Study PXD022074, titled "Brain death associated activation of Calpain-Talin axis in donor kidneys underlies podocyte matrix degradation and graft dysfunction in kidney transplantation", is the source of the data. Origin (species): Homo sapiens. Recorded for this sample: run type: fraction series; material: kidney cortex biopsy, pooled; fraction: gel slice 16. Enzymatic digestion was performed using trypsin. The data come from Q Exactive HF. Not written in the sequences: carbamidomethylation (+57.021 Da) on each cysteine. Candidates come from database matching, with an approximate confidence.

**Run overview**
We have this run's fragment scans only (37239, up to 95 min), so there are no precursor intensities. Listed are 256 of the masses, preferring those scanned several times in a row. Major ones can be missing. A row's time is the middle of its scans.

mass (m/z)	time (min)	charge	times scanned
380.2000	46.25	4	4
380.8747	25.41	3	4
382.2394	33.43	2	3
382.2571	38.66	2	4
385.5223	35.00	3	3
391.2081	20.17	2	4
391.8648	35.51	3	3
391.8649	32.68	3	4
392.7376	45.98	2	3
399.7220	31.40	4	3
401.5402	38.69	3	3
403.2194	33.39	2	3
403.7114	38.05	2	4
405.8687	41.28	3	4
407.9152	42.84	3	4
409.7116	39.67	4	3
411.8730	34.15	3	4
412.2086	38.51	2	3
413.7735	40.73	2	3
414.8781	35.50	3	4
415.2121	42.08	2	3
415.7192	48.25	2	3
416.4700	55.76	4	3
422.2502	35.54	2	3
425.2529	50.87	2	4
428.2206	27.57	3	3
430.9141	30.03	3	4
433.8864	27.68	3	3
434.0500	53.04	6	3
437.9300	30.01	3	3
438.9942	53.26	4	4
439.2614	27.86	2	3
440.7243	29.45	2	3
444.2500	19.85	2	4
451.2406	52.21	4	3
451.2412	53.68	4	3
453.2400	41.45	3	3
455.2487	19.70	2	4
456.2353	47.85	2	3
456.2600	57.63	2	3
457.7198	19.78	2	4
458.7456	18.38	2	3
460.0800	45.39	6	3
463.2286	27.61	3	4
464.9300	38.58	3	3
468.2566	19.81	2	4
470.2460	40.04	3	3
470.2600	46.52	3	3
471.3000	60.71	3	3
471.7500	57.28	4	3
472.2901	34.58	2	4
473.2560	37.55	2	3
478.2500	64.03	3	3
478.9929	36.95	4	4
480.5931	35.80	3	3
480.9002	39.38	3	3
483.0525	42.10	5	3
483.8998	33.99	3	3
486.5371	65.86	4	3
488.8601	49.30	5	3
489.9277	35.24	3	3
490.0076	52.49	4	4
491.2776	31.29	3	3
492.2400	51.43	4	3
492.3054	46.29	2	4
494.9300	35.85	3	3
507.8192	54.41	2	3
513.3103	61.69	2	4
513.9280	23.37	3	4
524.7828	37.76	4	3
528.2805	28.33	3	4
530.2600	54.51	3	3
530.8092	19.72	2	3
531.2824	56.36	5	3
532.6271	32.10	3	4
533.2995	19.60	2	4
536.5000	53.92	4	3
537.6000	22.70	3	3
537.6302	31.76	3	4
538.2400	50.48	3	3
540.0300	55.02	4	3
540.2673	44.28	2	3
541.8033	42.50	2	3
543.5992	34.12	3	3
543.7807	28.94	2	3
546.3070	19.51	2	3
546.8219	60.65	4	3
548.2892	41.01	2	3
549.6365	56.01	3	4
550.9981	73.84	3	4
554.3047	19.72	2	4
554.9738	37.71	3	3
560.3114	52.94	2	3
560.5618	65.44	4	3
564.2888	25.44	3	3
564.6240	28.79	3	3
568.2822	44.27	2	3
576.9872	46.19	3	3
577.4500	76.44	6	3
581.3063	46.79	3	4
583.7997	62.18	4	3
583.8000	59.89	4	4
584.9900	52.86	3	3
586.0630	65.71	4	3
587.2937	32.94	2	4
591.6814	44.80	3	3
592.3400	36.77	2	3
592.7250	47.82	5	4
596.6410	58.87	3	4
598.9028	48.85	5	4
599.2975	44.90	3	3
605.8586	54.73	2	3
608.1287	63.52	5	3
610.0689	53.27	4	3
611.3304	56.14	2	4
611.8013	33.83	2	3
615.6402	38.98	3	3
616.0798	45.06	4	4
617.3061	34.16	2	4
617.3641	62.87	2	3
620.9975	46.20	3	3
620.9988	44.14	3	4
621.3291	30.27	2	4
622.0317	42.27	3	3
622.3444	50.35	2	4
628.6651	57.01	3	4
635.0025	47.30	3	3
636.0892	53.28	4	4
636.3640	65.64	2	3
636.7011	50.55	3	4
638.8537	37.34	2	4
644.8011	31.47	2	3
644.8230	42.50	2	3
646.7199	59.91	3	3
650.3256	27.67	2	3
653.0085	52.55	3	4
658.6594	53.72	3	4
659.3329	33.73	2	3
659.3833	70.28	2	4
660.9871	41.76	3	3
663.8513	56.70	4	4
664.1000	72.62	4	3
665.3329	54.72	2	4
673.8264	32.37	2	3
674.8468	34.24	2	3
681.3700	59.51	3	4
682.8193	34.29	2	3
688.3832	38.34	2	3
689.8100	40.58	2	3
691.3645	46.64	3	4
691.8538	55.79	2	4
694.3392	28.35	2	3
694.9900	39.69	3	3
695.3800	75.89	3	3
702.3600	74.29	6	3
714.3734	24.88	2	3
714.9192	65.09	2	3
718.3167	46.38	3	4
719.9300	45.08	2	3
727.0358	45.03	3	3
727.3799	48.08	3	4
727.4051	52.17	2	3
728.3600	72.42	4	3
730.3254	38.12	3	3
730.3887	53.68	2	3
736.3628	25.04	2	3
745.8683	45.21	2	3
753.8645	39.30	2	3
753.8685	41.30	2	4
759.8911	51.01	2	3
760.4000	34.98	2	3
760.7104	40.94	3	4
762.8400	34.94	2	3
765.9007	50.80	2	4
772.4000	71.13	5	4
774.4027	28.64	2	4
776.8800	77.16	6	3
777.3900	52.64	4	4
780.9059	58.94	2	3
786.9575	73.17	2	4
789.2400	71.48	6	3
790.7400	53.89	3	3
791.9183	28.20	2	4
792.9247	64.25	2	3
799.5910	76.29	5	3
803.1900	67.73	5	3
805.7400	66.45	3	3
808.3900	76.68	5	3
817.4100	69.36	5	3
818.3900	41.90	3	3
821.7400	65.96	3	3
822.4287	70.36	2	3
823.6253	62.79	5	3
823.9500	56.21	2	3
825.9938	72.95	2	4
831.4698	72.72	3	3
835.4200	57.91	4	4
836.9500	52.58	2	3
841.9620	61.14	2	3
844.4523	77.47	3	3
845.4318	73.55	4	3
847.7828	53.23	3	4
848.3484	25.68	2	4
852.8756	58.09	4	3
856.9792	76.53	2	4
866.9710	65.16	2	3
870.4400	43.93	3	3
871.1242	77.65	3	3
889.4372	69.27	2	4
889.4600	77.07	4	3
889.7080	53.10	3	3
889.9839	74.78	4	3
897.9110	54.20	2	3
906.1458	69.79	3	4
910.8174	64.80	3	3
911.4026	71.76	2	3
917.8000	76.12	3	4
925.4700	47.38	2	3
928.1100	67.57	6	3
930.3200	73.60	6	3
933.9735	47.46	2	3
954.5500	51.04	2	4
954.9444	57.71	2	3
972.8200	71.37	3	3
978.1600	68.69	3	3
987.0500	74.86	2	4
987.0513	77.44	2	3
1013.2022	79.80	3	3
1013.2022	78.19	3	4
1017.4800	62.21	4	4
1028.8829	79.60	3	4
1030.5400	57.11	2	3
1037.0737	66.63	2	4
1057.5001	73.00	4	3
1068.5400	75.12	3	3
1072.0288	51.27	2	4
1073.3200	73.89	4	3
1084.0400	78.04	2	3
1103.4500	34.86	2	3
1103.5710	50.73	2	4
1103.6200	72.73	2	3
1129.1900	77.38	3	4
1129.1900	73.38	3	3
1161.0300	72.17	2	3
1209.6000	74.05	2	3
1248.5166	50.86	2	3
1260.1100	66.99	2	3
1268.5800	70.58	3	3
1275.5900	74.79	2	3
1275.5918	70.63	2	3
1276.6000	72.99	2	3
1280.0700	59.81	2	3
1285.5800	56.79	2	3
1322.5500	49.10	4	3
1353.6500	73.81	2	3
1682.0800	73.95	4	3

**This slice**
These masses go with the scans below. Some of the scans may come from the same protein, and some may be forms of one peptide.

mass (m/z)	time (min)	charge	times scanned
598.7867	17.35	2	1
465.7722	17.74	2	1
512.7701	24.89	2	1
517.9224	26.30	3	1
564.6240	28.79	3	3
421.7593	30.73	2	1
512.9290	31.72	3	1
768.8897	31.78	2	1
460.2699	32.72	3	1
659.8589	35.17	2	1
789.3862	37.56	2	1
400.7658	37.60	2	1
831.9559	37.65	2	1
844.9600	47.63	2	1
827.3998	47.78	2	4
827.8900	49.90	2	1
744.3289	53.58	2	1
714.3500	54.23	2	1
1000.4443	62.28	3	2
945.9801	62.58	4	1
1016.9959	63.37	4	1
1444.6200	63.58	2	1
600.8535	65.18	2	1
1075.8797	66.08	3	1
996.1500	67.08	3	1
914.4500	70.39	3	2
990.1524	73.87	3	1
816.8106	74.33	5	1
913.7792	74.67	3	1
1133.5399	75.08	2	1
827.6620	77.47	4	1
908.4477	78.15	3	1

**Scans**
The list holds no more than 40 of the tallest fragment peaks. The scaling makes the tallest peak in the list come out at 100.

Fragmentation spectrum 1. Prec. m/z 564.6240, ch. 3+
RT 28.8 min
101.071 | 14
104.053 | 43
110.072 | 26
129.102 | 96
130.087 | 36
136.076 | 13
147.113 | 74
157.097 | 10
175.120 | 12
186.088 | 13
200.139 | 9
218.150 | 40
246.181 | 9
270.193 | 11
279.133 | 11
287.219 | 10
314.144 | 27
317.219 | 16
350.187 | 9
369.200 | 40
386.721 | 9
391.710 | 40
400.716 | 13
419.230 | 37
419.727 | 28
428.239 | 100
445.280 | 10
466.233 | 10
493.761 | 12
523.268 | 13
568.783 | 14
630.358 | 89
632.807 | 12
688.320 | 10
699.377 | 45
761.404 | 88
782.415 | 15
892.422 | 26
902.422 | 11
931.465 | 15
Proposed peptide: RLKEGDTMMGQQVAK (0.99)
Protein: Prostaglandin reductase 1 (PTGR1, Q14914)
Fragment annotation:
101.071	immonium Q
104.053	immonium M
129.102	y1-H2O
130.087	y1-NH3
147.113	y1
186.088	internal GQ
200.139	y2-H2O
218.150	y2
270.193	b2
314.144	internal GQQ
317.219	y3
391.710	b7-H2O(2+)
400.716	b7(2+)
445.280	y4
466.233	b8(2+)
630.358	y6
688.320	b12(2+)
699.377	b6
761.404	y7
782.415	b7-H2O
931.465	b8

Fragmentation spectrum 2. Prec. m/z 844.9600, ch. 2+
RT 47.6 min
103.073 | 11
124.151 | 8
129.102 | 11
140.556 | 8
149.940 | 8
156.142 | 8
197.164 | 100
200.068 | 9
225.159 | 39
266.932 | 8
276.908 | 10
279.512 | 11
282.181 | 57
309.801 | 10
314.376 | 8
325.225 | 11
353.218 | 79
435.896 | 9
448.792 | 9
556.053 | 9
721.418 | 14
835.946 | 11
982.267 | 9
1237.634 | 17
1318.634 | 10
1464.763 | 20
Proposed peptide: (+26.02)-VVGAVGSDEKVAYLQK (0.40)
Protein: Prostaglandin reductase 1 (PTGR1, Q14914), if the peptide is right
Fragment annotation:
129.102	y1-H2O
197.164	a2
225.159	b2
282.181	b3
353.218	b4
721.418	y6
835.946	p-H2O(2+)
1237.634	y11
1464.763	y14

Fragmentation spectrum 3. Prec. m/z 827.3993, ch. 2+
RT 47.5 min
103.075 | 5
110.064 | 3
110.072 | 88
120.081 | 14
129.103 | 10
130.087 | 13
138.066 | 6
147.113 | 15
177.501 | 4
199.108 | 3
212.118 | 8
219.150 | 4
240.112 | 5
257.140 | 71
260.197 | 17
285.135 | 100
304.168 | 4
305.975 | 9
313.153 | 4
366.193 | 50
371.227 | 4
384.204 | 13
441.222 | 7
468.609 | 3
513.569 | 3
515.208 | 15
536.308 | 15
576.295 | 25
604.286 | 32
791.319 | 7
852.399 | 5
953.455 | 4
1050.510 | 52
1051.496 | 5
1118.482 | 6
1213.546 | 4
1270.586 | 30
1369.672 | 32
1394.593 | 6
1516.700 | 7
Proposed peptide: HFVGYPTNSDFELK (0.99)
Protein: Prostaglandin reductase 1 (PTGR1, Q14914)
Fragment annotation:
110.072	immonium H
120.081	immonium F
129.103	y1-H2O
130.087	y1-NH3
147.113	y1
199.108	internal PT
257.140	a2
260.197	y2
285.135	b2
313.153	internal PTN
366.193	b3-H2O
371.227	y3-H2O
384.204	b3
441.222	b4
515.208	internal PTNSD
536.308	y4
576.295	a5
604.286	b5
852.399	y7
953.455	y8
1050.510	y9
1118.482	b10
1270.586	y11
1369.672	y12
1394.593	b12

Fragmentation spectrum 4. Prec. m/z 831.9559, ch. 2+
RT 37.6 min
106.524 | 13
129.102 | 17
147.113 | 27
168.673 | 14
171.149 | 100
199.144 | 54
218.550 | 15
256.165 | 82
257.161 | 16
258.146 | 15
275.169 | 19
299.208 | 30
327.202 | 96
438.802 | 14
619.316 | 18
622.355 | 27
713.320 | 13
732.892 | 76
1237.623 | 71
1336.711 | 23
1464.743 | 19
Proposed peptide: VVGAVGSDEKVAYLQK (0.90)
Protein: Prostaglandin reductase 1 (PTGR1, Q14914)
Fragment annotation:
129.102	y1-H2O
147.113	y1
171.149	a2
199.144	b2
256.165	b3
257.161	y2-H2O
258.146	y2-NH3
275.169	y2
299.208	a4
327.202	b4
619.316	y11(2+)
622.355	y5
732.892	y14(2+)
1237.623	y11
1336.711	y12
1464.743	y14

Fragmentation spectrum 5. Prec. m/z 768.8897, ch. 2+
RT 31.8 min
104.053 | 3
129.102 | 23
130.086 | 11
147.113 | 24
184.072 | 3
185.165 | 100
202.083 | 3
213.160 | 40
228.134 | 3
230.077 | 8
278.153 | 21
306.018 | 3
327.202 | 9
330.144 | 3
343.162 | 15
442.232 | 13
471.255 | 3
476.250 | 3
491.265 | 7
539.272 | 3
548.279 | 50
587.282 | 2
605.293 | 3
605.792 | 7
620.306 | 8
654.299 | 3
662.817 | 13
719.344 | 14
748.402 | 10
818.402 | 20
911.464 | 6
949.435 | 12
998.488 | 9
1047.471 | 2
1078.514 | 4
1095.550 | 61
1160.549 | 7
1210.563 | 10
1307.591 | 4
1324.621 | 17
Proposed peptide: VINDPSYKENVMK (0.99)
Protein: UDP-glucuronosyltransferase 2B7 (UGT2B7, P16662) (or a close relative)
Fragment annotation:
104.053	immonium M
129.102	y1-H2O
130.086	y1-NH3
147.113	y1
185.165	a2
202.083	internal ND-CO
213.160	b2
228.134	internal IN
230.077	internal ND
278.153	y2
327.202	b3
343.162	internal IND
442.232	b4
471.255	internal KENV
476.250	internal PSYK
491.265	y4
548.279	y9(2+)
605.293	internal PSYKE
605.792	y10(2+)
620.306	y5
654.299	y11-NH3(2+)
662.817	y11(2+)
748.402	y6
911.464	y7
998.488	y8
1078.514	y9-NH3
1095.550	y9
1160.549	b10
1210.563	y10
1307.591	y11-NH3
1324.621	y11

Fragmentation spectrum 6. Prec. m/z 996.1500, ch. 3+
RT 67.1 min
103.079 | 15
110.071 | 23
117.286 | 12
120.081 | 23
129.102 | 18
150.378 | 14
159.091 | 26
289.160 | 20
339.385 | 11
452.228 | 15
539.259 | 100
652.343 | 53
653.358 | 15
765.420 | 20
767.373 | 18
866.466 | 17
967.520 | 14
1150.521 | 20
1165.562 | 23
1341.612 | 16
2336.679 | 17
Proposed peptide: IAENFKVFDFELSSQDM(+15.99)TTLLSYNR with an M+2 precursor (0.70); IAEN(+0.98)FKVFDFELSSQDM(+15.99)TTLLSYNR with an M+1 precursor (0.15)
The extra dalton could be deamidation or an isotope peak.
Protein: Aldo-keto reductase family 1 member B1 (AKR1B1, P15121)
Fragment annotation for the leading candidate:
120.081	immonium F
289.160	y2
452.228	y3
539.259	y4
652.343	y5
765.420	y6
866.466	y7
967.520	y8

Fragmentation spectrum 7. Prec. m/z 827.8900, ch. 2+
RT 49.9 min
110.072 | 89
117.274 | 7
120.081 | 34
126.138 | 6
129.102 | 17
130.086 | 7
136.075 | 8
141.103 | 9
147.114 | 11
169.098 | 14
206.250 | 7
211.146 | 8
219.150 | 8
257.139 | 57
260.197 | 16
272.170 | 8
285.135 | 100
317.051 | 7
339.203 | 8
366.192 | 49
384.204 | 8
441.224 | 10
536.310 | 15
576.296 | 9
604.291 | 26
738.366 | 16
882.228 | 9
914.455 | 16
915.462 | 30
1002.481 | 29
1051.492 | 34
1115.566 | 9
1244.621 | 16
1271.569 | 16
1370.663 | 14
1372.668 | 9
Compared with scan 3, the neutral mass is about 0.98 Da heavier. The peaks in common include that scan's b2, b3, b4, b5, y1, y2 and y4. Moved by the same mass: scan 3's y9 to 1051.492, y11 to 1271.569, y12 to 1370.663.
Proposed peptide: HFVGYPTN(+0.98)SDFELK (0.95)
Protein: Prostaglandin reductase 1 (PTGR1, Q14914)
Fragment annotation:
110.072	immonium H
120.081	immonium F
129.102	y1-H2O
130.086	y1-NH3
136.075	immonium Y
147.114	y1
257.139	a2
260.197	y2
285.135	b2
366.192	b3-H2O
384.204	b3
441.224	b4
536.310	y4
576.296	a5
604.291	b5
738.366	y6
1051.492	y9
1271.569	y11
1370.663	y12

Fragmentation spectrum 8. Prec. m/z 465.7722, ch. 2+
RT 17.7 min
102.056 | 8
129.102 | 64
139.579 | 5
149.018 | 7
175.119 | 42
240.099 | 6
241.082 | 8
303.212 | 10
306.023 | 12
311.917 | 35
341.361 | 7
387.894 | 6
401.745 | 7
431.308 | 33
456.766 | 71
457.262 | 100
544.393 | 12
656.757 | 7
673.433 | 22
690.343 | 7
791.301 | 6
Proposed peptide: QEEIKKR (0.99)
Protein: Eukaryotic translation initiation factor 3 subunit J (EIF3J, O75822) (or a close relative)
Fragment annotation:
102.056	immonium E
175.119	y1
240.099	b2-H2O
241.082	b2-NH3
303.212	y2
401.745	y6(2+)
431.308	y3
456.766	p-H2O(2+)
457.262	p-NH3(2+)
544.393	y4
673.433	y5

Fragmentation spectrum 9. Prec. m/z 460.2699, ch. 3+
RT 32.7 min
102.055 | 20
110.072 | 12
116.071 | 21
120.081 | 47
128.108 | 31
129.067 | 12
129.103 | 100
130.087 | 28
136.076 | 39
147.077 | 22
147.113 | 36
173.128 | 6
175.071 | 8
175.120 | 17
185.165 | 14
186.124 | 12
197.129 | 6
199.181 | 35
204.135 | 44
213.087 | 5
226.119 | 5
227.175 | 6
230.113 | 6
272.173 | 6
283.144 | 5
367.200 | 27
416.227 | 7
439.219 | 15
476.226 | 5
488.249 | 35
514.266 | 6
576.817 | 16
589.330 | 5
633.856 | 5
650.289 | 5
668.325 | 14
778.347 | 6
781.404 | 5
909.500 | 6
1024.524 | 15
Proposed peptide: LLKDKITQYEK (0.99)
Protein: Eukaryotic translation initiation factor 3 subunit J (EIF3J, O75822)
Fragment annotation:
102.055	immonium E
129.103	y1-H2O
130.087	y1-NH3
136.076	immonium Y
147.113	y1
199.181	a2
227.175	b2
439.219	y3
576.817	y9(2+)
668.325	y5
781.404	y6
909.500	y7
1024.524	y8

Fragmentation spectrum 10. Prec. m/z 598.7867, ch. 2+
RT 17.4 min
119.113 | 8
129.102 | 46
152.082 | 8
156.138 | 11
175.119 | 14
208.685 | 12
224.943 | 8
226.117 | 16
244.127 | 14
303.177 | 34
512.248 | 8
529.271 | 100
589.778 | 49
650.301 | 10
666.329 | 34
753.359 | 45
Proposed peptide: EADKSHPEQR (0.99)
Protein: Na(+)/H(+) exchange regulatory cofactor NHE-RF1 (NHERF1, O14745)
Fragment annotation:
175.119	y1
244.127	internal DK
303.177	y2
512.248	y4-NH3
529.271	y4
589.778	p-H2O(2+)
666.329	y5
753.359	y6

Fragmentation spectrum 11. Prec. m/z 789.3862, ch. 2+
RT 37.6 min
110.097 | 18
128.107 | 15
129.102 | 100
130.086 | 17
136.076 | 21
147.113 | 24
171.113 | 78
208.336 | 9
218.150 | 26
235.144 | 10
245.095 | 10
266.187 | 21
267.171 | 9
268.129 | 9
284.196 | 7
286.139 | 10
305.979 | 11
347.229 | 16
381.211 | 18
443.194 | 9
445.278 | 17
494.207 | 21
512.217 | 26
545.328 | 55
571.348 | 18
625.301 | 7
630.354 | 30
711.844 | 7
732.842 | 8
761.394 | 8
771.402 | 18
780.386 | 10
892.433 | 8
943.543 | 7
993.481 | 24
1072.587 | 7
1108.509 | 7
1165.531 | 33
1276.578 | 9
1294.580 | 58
Against scan 1, the neutral mass is about 114.09 Da lighter. Recurring here: that scan's y1, y2, y4, y6 and y7.
Proposed peptide: (+42.01)-LKEGDTMMGQQVAK (0.80); LK(+42.01)EGDTMMGQQVAK (0.10)
The doubt is over which residue is modified.
Protein: Prostaglandin reductase 1 (PTGR1, Q14914)
Fragment annotation for the leading candidate:
128.107	a1
129.102	y1-H2O
130.086	y1-NH3
147.113	y1
171.113	internal VA
218.150	y2
266.187	b2-H2O
267.171	b2-NH3
284.196	b2
445.278	y4
630.354	y6
711.844	y13(2+)
761.394	y7
780.386	p-H2O(2+)
892.433	y8
993.481	y9
1108.509	y10
1165.531	y11
1276.578	y12-H2O
1294.580	y12

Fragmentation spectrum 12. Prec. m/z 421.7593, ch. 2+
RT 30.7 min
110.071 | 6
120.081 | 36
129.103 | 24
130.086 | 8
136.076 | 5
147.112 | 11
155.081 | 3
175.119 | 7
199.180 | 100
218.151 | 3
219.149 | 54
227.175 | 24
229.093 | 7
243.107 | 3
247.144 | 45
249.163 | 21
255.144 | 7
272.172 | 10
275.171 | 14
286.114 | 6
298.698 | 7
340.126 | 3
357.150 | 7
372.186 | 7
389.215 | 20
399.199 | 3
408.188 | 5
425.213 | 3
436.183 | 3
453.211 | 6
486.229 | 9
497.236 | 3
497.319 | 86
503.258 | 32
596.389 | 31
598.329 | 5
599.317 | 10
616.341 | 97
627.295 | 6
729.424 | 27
Proposed peptide: LLLNNGAK (0.99)
Protein: Aldo-keto reductase family 1 member B1 (AKR1B1, P15121)
Fragment annotation:
129.103	y1-H2O
130.086	y1-NH3
147.112	y1
199.180	a2
218.151	y2
227.175	b2
229.093	internal NN
243.107	internal NGA
275.171	y3
286.114	internal NNG
357.150	internal NNGA
372.186	y4-NH3
389.215	y4
399.199	internal LNNG
486.229	y5-NH3
503.258	y5
599.317	y6-NH3
616.341	y6
729.424	y7

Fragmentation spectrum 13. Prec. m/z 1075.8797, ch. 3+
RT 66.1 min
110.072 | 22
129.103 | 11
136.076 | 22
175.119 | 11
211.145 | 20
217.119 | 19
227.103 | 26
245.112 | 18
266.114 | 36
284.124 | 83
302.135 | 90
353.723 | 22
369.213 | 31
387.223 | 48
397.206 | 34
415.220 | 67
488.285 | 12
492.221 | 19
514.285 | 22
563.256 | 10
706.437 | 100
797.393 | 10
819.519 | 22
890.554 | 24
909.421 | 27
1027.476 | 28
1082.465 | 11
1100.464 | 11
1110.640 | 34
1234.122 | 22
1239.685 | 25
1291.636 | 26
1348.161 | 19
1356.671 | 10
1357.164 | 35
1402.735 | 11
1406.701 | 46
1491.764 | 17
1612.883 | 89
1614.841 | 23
Proposed peptide: (+42.01)-TTGIVMDSGDGVTHTVPIYEGYALPHAILR (0.40)
Protein: Actin, cytoplasmic 1 (ACTB, P60709) (or a close relative), if the peptide is right
Fragment annotation:
110.072	immonium H
136.076	immonium Y
175.119	y1
211.145	internal PI
217.119	a2
227.103	b2-H2O
245.112	b2
284.124	b3-H2O
302.135	b3
353.723	y6(2+)
387.223	a4
397.206	b4-H2O
415.220	b4
514.285	b5
706.437	y6
819.519	y7
890.554	y8
1110.640	y10
1239.685	y11
1348.161	y25-NH3(2+)
1356.671	y25(2+)
1402.735	y12
1612.883	y14

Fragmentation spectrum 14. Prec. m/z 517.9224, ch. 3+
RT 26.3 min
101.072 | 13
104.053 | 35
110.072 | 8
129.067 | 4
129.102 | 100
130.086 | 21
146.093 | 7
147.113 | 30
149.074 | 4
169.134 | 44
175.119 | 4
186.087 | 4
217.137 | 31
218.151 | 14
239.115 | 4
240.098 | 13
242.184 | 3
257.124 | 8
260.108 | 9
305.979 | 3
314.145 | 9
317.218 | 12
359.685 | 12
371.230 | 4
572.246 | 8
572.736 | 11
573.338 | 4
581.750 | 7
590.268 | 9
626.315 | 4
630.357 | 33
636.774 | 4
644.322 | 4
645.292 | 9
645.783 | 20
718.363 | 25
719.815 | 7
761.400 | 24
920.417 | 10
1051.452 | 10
Compared with scan 1, this peptide measures about 140.10 Da lighter. Shared peaks include scan 1's y1, y2, y3, y6 and y7.
Proposed peptide: LKEGDTM(+15.99)MGQQVAK (0.95)
Protein: Prostaglandin reductase 1 (PTGR1, Q14914)
Fragment annotation:
101.072	immonium Q
104.053	immonium M
129.102	y1-H2O
130.086	y1-NH3
147.113	y1
218.151	y2
242.184	b2
314.145	internal GQQ
317.218	y3
371.230	b3
573.338	y5
626.315	b6-H2O
630.357	y6
644.322	b6
761.400	y7

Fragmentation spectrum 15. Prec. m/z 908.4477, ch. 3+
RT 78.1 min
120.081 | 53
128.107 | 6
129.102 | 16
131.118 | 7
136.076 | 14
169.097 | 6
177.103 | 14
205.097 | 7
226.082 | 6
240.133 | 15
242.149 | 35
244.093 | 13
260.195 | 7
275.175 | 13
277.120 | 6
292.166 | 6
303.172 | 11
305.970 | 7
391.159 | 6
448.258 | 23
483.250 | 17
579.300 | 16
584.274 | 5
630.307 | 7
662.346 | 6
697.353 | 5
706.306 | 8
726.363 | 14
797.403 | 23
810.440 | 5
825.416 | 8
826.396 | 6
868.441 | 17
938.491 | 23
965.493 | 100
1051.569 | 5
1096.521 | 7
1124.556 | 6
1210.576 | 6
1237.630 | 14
Proposed peptide: IQYKEYIIEGFENMPAAFMGMLK (0.99)
Protein: Prostaglandin reductase 1 (PTGR1, Q14914)
Fragment annotation:
120.081	immonium F
129.102	y1-H2O
136.076	immonium Y
169.097	internal PA
177.103	internal GF-CO
205.097	internal GF
226.082	internal EN-H2O
240.133	internal PAA
242.149	b2
244.093	internal EN
260.195	y2
277.120	internal FE
292.166	internal YK
391.159	internal FEN
448.258	y4
483.250	y9(2+)
579.300	y5
662.346	b5
726.363	y6
797.403	y7
825.416	b6
868.441	y8
938.491	b7
965.493	y9
1051.569	b8
1096.521	y10
1210.576	y11
1237.630	b10

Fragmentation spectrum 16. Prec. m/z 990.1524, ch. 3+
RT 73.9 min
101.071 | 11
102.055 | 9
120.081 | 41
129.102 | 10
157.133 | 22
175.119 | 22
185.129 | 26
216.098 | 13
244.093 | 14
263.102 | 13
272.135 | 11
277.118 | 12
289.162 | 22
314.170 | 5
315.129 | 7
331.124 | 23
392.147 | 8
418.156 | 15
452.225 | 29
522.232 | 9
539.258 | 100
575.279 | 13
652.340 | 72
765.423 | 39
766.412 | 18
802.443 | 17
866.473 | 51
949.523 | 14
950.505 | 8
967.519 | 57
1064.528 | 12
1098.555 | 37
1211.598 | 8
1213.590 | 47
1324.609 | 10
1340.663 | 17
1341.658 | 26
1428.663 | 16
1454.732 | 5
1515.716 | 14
Proposed peptide: IAENFKVFDFELSSQDMTTLLSYNR (0.99)
Protein: Aldo-keto reductase family 1 member B1 (AKR1B1, P15121)
Fragment annotation:
101.071	immonium Q
102.055	immonium E
120.081	immonium F
157.133	a2
175.119	y1
185.129	b2
216.098	internal SQ
244.093	internal EN
263.102	internal FD
272.135	y2-NH3
277.118	internal FE
289.162	y2
314.170	b3
315.129	internal AEN
331.124	internal SQD
392.147	internal DFE
418.156	internal SSQD
452.225	y3
522.232	y4-NH3
539.258	y4
575.279	b5
652.340	y5
765.423	y6
802.443	b7
866.473	y7
949.523	b8
950.505	y8-NH3
967.519	y8
1064.528	b9
1098.555	y9
1211.598	b10
1213.590	y10
1324.609	y11-NH3
1340.663	b11
1341.658	y11
1428.663	y12
1515.716	y13

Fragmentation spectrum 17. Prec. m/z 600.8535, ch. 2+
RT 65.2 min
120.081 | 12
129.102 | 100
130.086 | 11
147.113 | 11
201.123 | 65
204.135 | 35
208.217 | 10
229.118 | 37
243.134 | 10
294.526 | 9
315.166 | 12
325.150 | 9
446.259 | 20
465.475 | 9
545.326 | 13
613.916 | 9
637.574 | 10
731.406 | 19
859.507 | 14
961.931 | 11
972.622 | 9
Proposed peptide: DLLKWVLEGK (0.99)
Protein: Prostaglandin reductase 1 (PTGR1, Q14914)
Fragment annotation:
129.102	y1-H2O
130.086	y1-NH3
147.113	y1
201.123	a2
204.135	y2
229.118	b2
243.134	internal LE
315.166	y3-H2O
446.259	y4
545.326	y5
731.406	y6
859.507	y7

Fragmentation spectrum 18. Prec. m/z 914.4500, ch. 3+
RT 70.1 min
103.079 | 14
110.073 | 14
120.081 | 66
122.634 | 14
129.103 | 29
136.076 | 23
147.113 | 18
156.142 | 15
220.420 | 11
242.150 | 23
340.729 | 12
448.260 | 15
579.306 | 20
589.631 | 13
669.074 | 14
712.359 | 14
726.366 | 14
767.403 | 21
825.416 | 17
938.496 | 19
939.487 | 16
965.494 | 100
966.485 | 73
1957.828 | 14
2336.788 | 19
Proposed peptide: IQYKEYIIEGFENM(+15.99)PAAFMGMLK with an M+2 precursor (0.85); IQYKEYIIEGFEN(+0.98)M(+15.99)PAAFMGMLK with an M+1 precursor (0.05)
The extra dalton could be deamidation or an isotope peak.
Protein: Prostaglandin reductase 1 (PTGR1, Q14914)
Fragment annotation for the leading candidate:
120.081	immonium F
129.103	y1-H2O
136.076	immonium Y
147.113	y1
242.150	b2
448.260	y4
579.306	y5
726.366	y6
825.416	b6
938.496	b7
965.494	y9

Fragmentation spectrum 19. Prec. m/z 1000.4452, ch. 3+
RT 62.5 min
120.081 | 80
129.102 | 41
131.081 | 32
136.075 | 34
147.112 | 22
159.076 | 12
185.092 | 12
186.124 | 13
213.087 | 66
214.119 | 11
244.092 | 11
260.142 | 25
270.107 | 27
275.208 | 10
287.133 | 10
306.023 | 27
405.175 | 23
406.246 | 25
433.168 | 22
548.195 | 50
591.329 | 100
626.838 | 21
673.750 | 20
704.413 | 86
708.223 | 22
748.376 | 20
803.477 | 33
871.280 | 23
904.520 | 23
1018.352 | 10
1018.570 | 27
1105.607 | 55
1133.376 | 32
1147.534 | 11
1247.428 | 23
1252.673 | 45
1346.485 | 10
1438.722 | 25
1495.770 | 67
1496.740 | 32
Proposed peptide: ASPDGYDCYFDNVGGEFSNTVIGQMKK (0.99)
Protein: Prostaglandin reductase 1 (PTGR1, Q14914)
Fragment annotation:
120.081	immonium F
129.102	y1-H2O
131.081	a2
136.075	immonium Y
147.112	y1
159.076	b2
185.092	internal SP
186.124	internal NV-CO
213.087	internal PD
214.119	internal NV
244.092	internal GGE
260.142	internal MK
270.107	internal PDG
275.208	y2
406.246	y3
433.168	internal PDGY
548.195	internal PDGYD
591.329	y5
626.838	y11(2+)
704.413	y6
708.223	internal PDGYDC
748.376	y14(2+)
803.477	y7
904.520	y8
1018.570	y9
1105.607	y10
1147.534	y20(2+)
1252.673	y11
1438.722	y13
1495.770	y14

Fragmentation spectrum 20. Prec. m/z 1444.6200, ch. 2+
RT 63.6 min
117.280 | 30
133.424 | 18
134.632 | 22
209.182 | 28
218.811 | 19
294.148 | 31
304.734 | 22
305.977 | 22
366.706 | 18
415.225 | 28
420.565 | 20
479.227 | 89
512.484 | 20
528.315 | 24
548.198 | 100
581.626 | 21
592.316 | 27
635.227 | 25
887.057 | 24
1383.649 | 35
Proposed peptide: ASPDGYDCYFDNVGGEFSNTVIGQM(+15.99)K with an M+1 precursor (0.55)
Protein: Prostaglandin reductase 1 (PTGR1, Q14914), if the peptide is right
Fragment annotation:
294.148	y2
479.227	y4
528.315	y5-CH4SO
548.198	internal PDGYD
592.316	y5
1383.649	y13

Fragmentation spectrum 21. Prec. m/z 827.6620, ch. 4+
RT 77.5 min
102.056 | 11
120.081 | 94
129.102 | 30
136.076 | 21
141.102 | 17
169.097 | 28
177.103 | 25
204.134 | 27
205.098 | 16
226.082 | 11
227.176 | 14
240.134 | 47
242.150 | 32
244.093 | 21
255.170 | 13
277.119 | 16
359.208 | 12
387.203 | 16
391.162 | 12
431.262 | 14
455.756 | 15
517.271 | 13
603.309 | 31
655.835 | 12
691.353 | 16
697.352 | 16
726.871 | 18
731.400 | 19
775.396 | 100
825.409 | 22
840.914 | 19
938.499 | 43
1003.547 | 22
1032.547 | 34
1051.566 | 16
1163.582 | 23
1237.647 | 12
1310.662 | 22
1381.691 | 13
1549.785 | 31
Relative to scan 15, the neutral mass is about 584.30 Da heavier. The peaks in common include scan 15's b2, b6, b7, b8 and b10. Shifted by that mass: that scan's y4 to 1032.547 (y10 here), y5 to 1163.582 (y11 here), y6 to 1310.662 (y12 here), y7 to 1381.691 (y13 here), y9 to 1549.785 (y15 here).
Proposed peptide: IQYKEYIIEGFENMPAAFMGMLKGDNLGK (0.99)
Protein: Prostaglandin reductase 1 (PTGR1, Q14914)
Fragment annotation:
102.056	immonium E
120.081	immonium F
129.102	y1-H2O
136.076	immonium Y
141.102	internal PA-CO
169.097	internal PA
177.103	internal GF-CO
204.134	y2
205.098	internal GF
226.082	internal EN-H2O
227.176	internal II
240.134	internal PAA
242.150	b2
244.093	internal EN
277.119	internal FE
387.203	b3-H2O
391.162	internal FEN
431.262	y4
517.271	y15(3+)
603.309	y6
655.835	y12(2+)
691.353	y13(2+)
726.871	y14(2+)
731.400	y7
775.396	y15(2+)
825.409	b6
840.914	y16(2+)
938.499	b7
1032.547	y10
1051.566	b8
1163.582	y11
1237.647	b10
1310.662	y12
1381.691	y13
1549.785	y15

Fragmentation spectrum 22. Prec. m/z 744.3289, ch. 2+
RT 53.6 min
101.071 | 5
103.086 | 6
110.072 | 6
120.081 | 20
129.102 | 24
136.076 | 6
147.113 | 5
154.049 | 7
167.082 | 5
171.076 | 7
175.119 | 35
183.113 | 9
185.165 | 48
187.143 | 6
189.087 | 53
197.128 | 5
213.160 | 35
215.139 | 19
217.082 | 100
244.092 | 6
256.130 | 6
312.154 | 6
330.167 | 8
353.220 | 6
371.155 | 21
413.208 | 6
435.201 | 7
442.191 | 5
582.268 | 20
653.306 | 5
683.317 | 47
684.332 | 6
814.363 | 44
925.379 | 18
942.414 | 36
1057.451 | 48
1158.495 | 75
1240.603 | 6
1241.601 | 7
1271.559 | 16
Proposed peptide: SELTDQMTFMER (0.99)
Protein: UDP-glucuronosyltransferase 2B7 (UGT2B7, P16662)
Fragment annotation:
101.071	immonium Q
120.081	immonium F
175.119	y1
187.143	internal LT-CO
189.087	a2
197.128	internal LT-H2O
215.139	internal LT
217.082	b2
244.092	internal DQ
312.154	b3-H2O
330.167	b3
413.208	b4-H2O
435.201	y3
582.268	y4
683.317	y5
814.363	y6
925.379	y7-NH3
942.414	y7
1057.451	y8
1158.495	y9
1271.559	y10

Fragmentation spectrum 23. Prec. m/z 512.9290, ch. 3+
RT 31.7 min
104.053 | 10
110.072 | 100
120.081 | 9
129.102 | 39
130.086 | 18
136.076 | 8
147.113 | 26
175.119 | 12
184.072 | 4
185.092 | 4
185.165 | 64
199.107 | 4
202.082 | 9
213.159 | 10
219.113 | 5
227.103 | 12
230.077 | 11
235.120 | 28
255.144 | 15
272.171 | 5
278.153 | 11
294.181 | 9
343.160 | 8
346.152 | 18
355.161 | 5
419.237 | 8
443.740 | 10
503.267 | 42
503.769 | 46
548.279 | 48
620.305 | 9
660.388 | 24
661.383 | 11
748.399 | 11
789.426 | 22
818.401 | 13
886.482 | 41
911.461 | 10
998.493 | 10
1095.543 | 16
Same neutral mass as scan 5, at another charge and at about the same time. Shared peaks include that scan's y1, y2, y5, y6, y7, y8, y9 and y9(2+).
Proposed peptide: VINDPSYKENVMK (0.99)
Protein: UDP-glucuronosyltransferase 2B7 (UGT2B7, P16662) (or a close relative)
Fragment annotation:
104.053	immonium M
129.102	y1-H2O
130.086	y1-NH3
136.076	immonium Y
147.113	y1
185.165	a2
213.159	b2
278.153	y2
343.160	internal IND
548.279	y9(2+)
620.305	y5
748.399	y6
911.461	y7
998.493	y8
1095.543	y9

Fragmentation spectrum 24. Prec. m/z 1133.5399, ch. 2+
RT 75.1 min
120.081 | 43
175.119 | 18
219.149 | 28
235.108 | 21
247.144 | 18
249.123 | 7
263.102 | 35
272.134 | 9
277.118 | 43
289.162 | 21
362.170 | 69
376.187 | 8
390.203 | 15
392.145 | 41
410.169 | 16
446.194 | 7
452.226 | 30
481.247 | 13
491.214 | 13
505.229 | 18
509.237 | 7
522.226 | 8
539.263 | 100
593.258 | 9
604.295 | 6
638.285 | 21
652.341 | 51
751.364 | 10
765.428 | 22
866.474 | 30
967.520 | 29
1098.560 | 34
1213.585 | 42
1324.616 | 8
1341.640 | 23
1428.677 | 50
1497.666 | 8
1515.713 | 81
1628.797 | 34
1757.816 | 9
Compared with scan 16, the neutral mass is about 702.37 Da lighter. Shared peaks include scan 16's y6, y7, y8, y9, y10, y11, y12 and y13. Shifted by that mass: scan 16's b10 to 509.237 (b4 here), b11 to 638.285 (b5 here).
Proposed peptide: VFDFELSSQDMTTLLSYNR (0.99)
Protein: Aldo-keto reductase family 1 member B1 (AKR1B1, P15121)
Fragment annotation:
120.081	immonium F
175.119	y1
219.149	a2
235.108	internal FD-CO
247.144	b2
249.123	internal FE-CO
263.102	internal FD
272.134	y2-NH3
277.118	internal FE
289.162	y2
362.170	b3
390.203	internal FEL
392.145	internal DFE
410.169	internal FDF
452.226	y3
481.247	a4
505.229	internal DFEL
509.237	b4
522.226	y4-NH3
539.263	y4
638.285	b5
652.341	y5
751.364	b6
765.428	y6
866.474	y7
967.520	y8
1098.560	y9
1213.585	y10
1324.616	y11-NH3
1341.640	y11
1428.677	y12
1515.713	y13
1628.797	y14

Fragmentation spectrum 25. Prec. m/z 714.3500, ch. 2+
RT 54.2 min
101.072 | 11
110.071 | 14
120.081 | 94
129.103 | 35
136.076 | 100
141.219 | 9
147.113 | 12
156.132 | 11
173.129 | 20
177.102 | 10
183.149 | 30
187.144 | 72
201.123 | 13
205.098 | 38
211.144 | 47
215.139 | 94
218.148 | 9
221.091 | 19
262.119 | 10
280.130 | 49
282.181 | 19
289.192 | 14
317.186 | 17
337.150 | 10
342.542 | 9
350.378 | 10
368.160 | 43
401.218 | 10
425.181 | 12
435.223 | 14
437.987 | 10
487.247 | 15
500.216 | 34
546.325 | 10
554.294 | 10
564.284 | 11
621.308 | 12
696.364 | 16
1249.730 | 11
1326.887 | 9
Proposed peptide: none found

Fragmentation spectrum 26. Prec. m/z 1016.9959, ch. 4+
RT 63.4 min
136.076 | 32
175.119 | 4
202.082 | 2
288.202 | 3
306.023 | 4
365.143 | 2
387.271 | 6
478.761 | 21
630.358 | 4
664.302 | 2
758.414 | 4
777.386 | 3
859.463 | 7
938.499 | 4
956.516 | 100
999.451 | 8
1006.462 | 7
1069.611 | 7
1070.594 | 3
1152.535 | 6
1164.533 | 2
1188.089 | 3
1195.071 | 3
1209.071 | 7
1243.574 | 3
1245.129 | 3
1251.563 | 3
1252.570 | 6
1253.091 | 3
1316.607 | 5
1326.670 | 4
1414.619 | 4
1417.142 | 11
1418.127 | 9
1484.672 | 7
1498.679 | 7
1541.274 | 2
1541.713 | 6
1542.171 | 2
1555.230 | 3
Proposed peptide: SREYQLNDSASYYLNDLDRISQSNYIPTQQDVLR (0.99)
Protein: Guanine nucleotide-binding protein G(i) subunit alpha-3 (GNAI3, P08754)
Fragment annotation:
136.076	immonium Y
175.119	y1
202.082	internal SN
288.202	y2
365.143	internal SNY
387.271	y3
478.761	y8(2+)
630.358	y5
664.302	b5
758.414	y6
777.386	b6
859.463	y7
938.499	y8-H2O
956.516	y8
999.451	b25(3+)
1006.462	b8
1069.611	y9
1152.535	b19(2+)
1164.533	b10
1188.089	y20(2+)
1209.071	b20(2+)
1243.574	b21-H2O(2+)
1251.563	b11
1252.570	b21(2+)
1316.607	b22(2+)
1326.670	y33(3+)
1414.619	b12
1417.142	b24(2+)
1498.679	b25(2+)
1555.230	b26(2+)

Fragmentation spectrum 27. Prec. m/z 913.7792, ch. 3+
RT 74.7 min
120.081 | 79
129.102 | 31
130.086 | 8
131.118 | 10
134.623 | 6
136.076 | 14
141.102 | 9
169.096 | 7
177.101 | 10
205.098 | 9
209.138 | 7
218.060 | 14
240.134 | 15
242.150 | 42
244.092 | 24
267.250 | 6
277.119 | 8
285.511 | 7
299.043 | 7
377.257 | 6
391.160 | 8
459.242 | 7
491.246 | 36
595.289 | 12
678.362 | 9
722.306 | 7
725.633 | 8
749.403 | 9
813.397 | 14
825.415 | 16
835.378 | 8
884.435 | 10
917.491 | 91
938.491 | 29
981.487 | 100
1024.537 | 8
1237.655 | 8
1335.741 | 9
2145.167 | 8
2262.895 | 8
Against scan 15, the neutral mass is about 15.99 Da heavier. The peaks in common include that scan's b2, b6, b7 and b10. Moved by the same mass, divided by the ion's charge: scan 15's y5 to 595.289, y7 to 813.397, y8 to 884.435, y9 to 981.487, y9(2+) to 491.246.
Proposed peptide: IQYKEYIIEGFENMPAAFM(+15.99)GMLK (0.60); IQYKEYIIEGFENMPAAFMGM(+15.99)LK (0.30)
The doubt is over which residue is modified.
Protein: Prostaglandin reductase 1 (PTGR1, Q14914)
Fragment annotation for the leading candidate:
120.081	immonium F
129.102	y1-H2O
130.086	y1-NH3
136.076	immonium Y
141.102	internal PA-CO
169.096	internal PA
177.101	internal GF-CO
205.098	internal GF
240.134	internal PAA
242.150	b2
244.092	internal EN
277.119	internal FE
391.160	internal FEN
491.246	y9(2+)
595.289	y5
678.362	y6-CH4SO
749.403	y7-CH4SO
813.397	y7
825.415	b6
884.435	y8
917.491	y9-CH4SO
938.491	b7
981.487	y9
1237.655	b10

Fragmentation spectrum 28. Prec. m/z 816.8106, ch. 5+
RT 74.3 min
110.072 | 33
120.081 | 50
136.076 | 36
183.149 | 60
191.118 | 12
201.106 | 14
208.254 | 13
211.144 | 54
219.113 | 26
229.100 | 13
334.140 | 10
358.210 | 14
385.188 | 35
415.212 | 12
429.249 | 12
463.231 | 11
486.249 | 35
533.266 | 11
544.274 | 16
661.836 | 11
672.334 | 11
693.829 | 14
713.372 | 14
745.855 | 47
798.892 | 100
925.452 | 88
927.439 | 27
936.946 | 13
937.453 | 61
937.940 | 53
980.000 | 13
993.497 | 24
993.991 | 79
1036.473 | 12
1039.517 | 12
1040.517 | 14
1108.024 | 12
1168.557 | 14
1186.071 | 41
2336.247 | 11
Proposed peptide: AFITHGGAN(+0.98)GIYEAIYHGIPMVGIPLFADQPDNIAHMK (0.80)
Protein: UDP-glucuronosyltransferase 2B7 (UGT2B7, P16662), if the peptide is right
Fragment annotation:
110.072	immonium H
120.081	immonium F
136.076	immonium Y
183.149	internal IP-CO
191.118	a2
201.106	b2-H2O
211.144	internal IP
219.113	b2
229.100	internal PM
334.140	internal FAD
358.210	internal PLF
385.188	internal PMVG
415.212	y3
429.249	internal PLFA
463.231	y8(2+)
486.249	y4
544.274	internal PLFAD
672.334	internal PLFADQ
693.829	y12(2+)
713.372	y6
798.892	y14(2+)
925.452	y8
927.439	b10
937.453	b18(2+)
993.991	b19(2+)
1036.473	y9-NH3
1040.517	b11
1108.024	b21(2+)
1168.557	y10
1186.071	b23(2+)

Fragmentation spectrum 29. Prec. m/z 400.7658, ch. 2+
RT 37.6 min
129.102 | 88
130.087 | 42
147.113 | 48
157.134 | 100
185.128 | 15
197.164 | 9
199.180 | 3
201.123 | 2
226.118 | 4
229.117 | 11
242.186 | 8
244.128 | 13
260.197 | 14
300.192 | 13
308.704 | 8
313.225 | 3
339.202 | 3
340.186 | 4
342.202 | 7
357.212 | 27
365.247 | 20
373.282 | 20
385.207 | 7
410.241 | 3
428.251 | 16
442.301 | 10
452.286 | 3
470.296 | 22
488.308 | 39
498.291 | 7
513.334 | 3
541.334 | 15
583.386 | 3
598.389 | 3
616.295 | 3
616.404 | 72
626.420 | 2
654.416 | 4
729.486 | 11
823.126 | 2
Proposed peptide: ALKDLLK (0.99)
Protein: Prostaglandin reductase 1 (PTGR1, Q14914) (or a close relative)
Fragment annotation:
129.102	y1-H2O
130.087	y1-NH3
147.113	y1
157.134	a2
185.128	b2
201.123	internal DL-CO
229.117	internal DL
242.186	y2-H2O
244.128	internal KD
260.197	y2
300.192	y5-NH3(2+)
308.704	y5(2+)
313.225	b3
342.202	internal DLL
357.212	internal LKD
365.247	y6(2+)
373.282	y3
410.241	b4-H2O
428.251	b4
470.296	y4-H2O
488.308	y4
541.334	b5
598.389	y5-H2O
616.404	y5
626.420	a6
654.416	b6
729.486	y6

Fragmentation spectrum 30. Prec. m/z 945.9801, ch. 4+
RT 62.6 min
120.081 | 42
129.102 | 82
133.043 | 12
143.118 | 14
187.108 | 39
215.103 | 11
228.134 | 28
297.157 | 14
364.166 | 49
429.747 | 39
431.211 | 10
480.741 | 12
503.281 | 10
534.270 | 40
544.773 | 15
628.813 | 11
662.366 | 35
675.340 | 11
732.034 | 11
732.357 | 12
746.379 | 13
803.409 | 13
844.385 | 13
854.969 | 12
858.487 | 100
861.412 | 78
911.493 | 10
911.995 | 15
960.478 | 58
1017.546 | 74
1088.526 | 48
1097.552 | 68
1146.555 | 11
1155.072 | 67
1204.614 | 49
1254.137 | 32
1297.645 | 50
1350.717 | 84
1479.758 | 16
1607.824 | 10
Proposed peptide: unknown

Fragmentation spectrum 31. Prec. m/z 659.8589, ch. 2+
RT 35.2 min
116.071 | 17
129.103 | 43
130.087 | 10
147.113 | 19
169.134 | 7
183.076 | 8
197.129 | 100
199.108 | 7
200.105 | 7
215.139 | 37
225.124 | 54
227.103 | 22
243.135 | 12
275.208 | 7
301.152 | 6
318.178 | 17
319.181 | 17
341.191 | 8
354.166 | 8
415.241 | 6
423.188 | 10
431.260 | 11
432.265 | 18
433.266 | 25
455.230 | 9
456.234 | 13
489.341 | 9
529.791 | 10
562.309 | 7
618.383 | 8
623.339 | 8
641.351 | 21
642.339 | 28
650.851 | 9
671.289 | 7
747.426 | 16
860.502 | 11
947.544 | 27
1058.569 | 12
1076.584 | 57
Proposed peptide: (+42.01)-TVESLEETLKK (0.80)
Protein: Prostaglandin reductase 1 (PTGR1, Q14914), if the peptide is right
Fragment annotation:
116.071	a1
129.103	y1-H2O
130.087	y1-NH3
147.113	y1
215.139	a2
225.124	b2-H2O
243.135	b2
275.208	y2
354.166	b3-H2O
489.341	y4
529.791	y9-H2O(2+)
618.383	y5
650.851	p-H2O(2+)
747.426	y6
947.544	y8
1058.569	y9-H2O
1076.584	y9

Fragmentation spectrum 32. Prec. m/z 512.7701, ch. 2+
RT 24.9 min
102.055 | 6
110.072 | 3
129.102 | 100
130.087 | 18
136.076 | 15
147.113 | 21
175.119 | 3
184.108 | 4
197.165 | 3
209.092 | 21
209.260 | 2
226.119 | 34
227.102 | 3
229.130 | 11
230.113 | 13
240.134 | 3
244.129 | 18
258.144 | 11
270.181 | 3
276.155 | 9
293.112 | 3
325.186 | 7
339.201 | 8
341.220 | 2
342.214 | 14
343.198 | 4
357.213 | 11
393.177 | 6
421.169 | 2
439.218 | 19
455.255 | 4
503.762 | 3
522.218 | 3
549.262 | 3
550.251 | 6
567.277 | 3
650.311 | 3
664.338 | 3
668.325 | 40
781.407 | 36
Compared with scan 9, the neutral mass is about 354.26 Da lighter. Recurring here: that scan's y1, y3, y5 and y6.
Proposed peptide: DKITQYEK (0.99)
Protein: Eukaryotic translation initiation factor 3 subunit J (EIF3J, O75822)
Fragment annotation:
102.055	immonium E
129.102	y1-H2O
130.087	y1-NH3
136.076	immonium Y
147.113	y1
226.119	b2-H2O
227.102	b2-NH3
230.113	internal TQ
244.129	b2
258.144	y2-H2O
276.155	y2
293.112	internal YE
325.186	internal ITQ-H2O
339.201	b3-H2O
343.198	internal ITQ
357.213	b3
393.177	internal TQY
421.169	internal QYE
439.218	y3
455.255	y7(2+)
503.762	p-H2O(2+)
522.218	internal TQYE
549.262	y4-H2O
550.251	y4-NH3
567.277	y4
650.311	y5-H2O
668.325	y5
781.407	y6

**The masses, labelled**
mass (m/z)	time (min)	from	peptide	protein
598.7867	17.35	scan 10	EADKSHPEQR	NHERF1
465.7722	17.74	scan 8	QEEIKKR	EIF3J (or a close relative)
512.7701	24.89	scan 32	DKITQYEK	EIF3J
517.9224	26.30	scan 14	LKEGDTM(+15.99)MGQQVAK	PTGR1
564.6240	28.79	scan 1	RLKEGDTMMGQQVAK	PTGR1
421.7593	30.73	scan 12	LLLNNGAK	AKR1B1
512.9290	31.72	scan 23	VINDPSYKENVMK	UGT2B7 (or a close relative)
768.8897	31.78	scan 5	VINDPSYKENVMK	UGT2B7 (or a close relative)
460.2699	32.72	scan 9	LLKDKITQYEK	EIF3J
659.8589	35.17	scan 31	(+42.01)-TVESLEETLKK (uncertain)	PTGR1, if the peptide is right
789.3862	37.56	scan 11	(+42.01)-LKEGDTMMGQQVAK (site uncertain)	PTGR1
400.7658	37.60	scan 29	ALKDLLK	PTGR1 (or a close relative)
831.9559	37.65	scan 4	VVGAVGSDEKVAYLQK	PTGR1
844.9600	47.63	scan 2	(+26.02)-VVGAVGSDEKVAYLQK (only a guess)	PTGR1, if the peptide is right
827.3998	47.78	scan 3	HFVGYPTNSDFELK	PTGR1
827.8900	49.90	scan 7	HFVGYPTN(+0.98)SDFELK	PTGR1
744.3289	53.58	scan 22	SELTDQMTFMER	UGT2B7
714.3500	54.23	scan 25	no label	-
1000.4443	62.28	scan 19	ASPDGYDCYFDNVGGEFSNTVIGQMKK	PTGR1
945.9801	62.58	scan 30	no label	-
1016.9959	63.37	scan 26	SREYQLNDSASYYLNDLDRISQSNYIPTQQDVLR	GNAI3
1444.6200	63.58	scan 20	ASPDGYDCYFDNVGGEFSNTVIGQM(+15.99)K with an M+1 precursor (uncertain)	PTGR1, if the peptide is right
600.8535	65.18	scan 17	DLLKWVLEGK	PTGR1
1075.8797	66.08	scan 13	(+42.01)-TTGIVMDSGDGVTHTVPIYEGYALPHAILR (only a guess)	ACTB (or a close relative), if the peptide is right
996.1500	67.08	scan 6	IAENFKVFDFELSSQDM(+15.99)TTLLSYNR with an M+2 precursor (uncertain)	AKR1B1
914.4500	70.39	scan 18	IQYKEYIIEGFENM(+15.99)PAAFMGMLK with an M+2 precursor	PTGR1
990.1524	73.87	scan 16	IAENFKVFDFELSSQDMTTLLSYNR	AKR1B1
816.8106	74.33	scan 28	AFITHGGAN(+0.98)GIYEAIYHGIPMVGIPLFADQPDNIAHMK (uncertain)	UGT2B7, if the peptide is right
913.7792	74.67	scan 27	IQYKEYIIEGFENMPAAFM(+15.99)GMLK (site uncertain)	PTGR1
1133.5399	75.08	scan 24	VFDFELSSQDMTTLLSYNR	AKR1B1
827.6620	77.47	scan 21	IQYKEYIIEGFENMPAAFMGMLKGDNLGK	PTGR1
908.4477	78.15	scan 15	IQYKEYIIEGFENMPAAFMGMLK	PTGR1

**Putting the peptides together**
- Scans 1, 3, 4, 7, 11, 14, 15, 17, 18, 19, 21, 27 and 29: 9 peptides of Prostaglandin reductase 1 (PTGR1, Q14914). These scans cover residues 12-25, 56-70, 169-184, 206-232 and 283-324 of its 329 residues. 1 of the peptides could also come from a close relative. Scans 2, 20 and 31 may belong here too.
- Scans 5, 22 and 23: 2 peptides of UDP-glucuronosyltransferase 2B7 (UGT2B7, P16662). These scans cover residues 199-210 and 432-444 of its 529 residues. 1 of the peptides could also come from a close relative. Scan 28 may belong here too.
- Scans 6, 12, 16 and 24: 3 peptides of Aldo-keto reductase family 1 member B1 (AKR1B1, P15121). These scans cover residues 5-12 and 270-294 of its 316 residues.
- Scans 8, 9 and 32: 3 peptides of Eukaryotic translation initiation factor 3 subunit J (EIF3J, O75822). These scans cover residues 92-98 and 162-172 of its 258 residues. 1 of the peptides could also come from a close relative.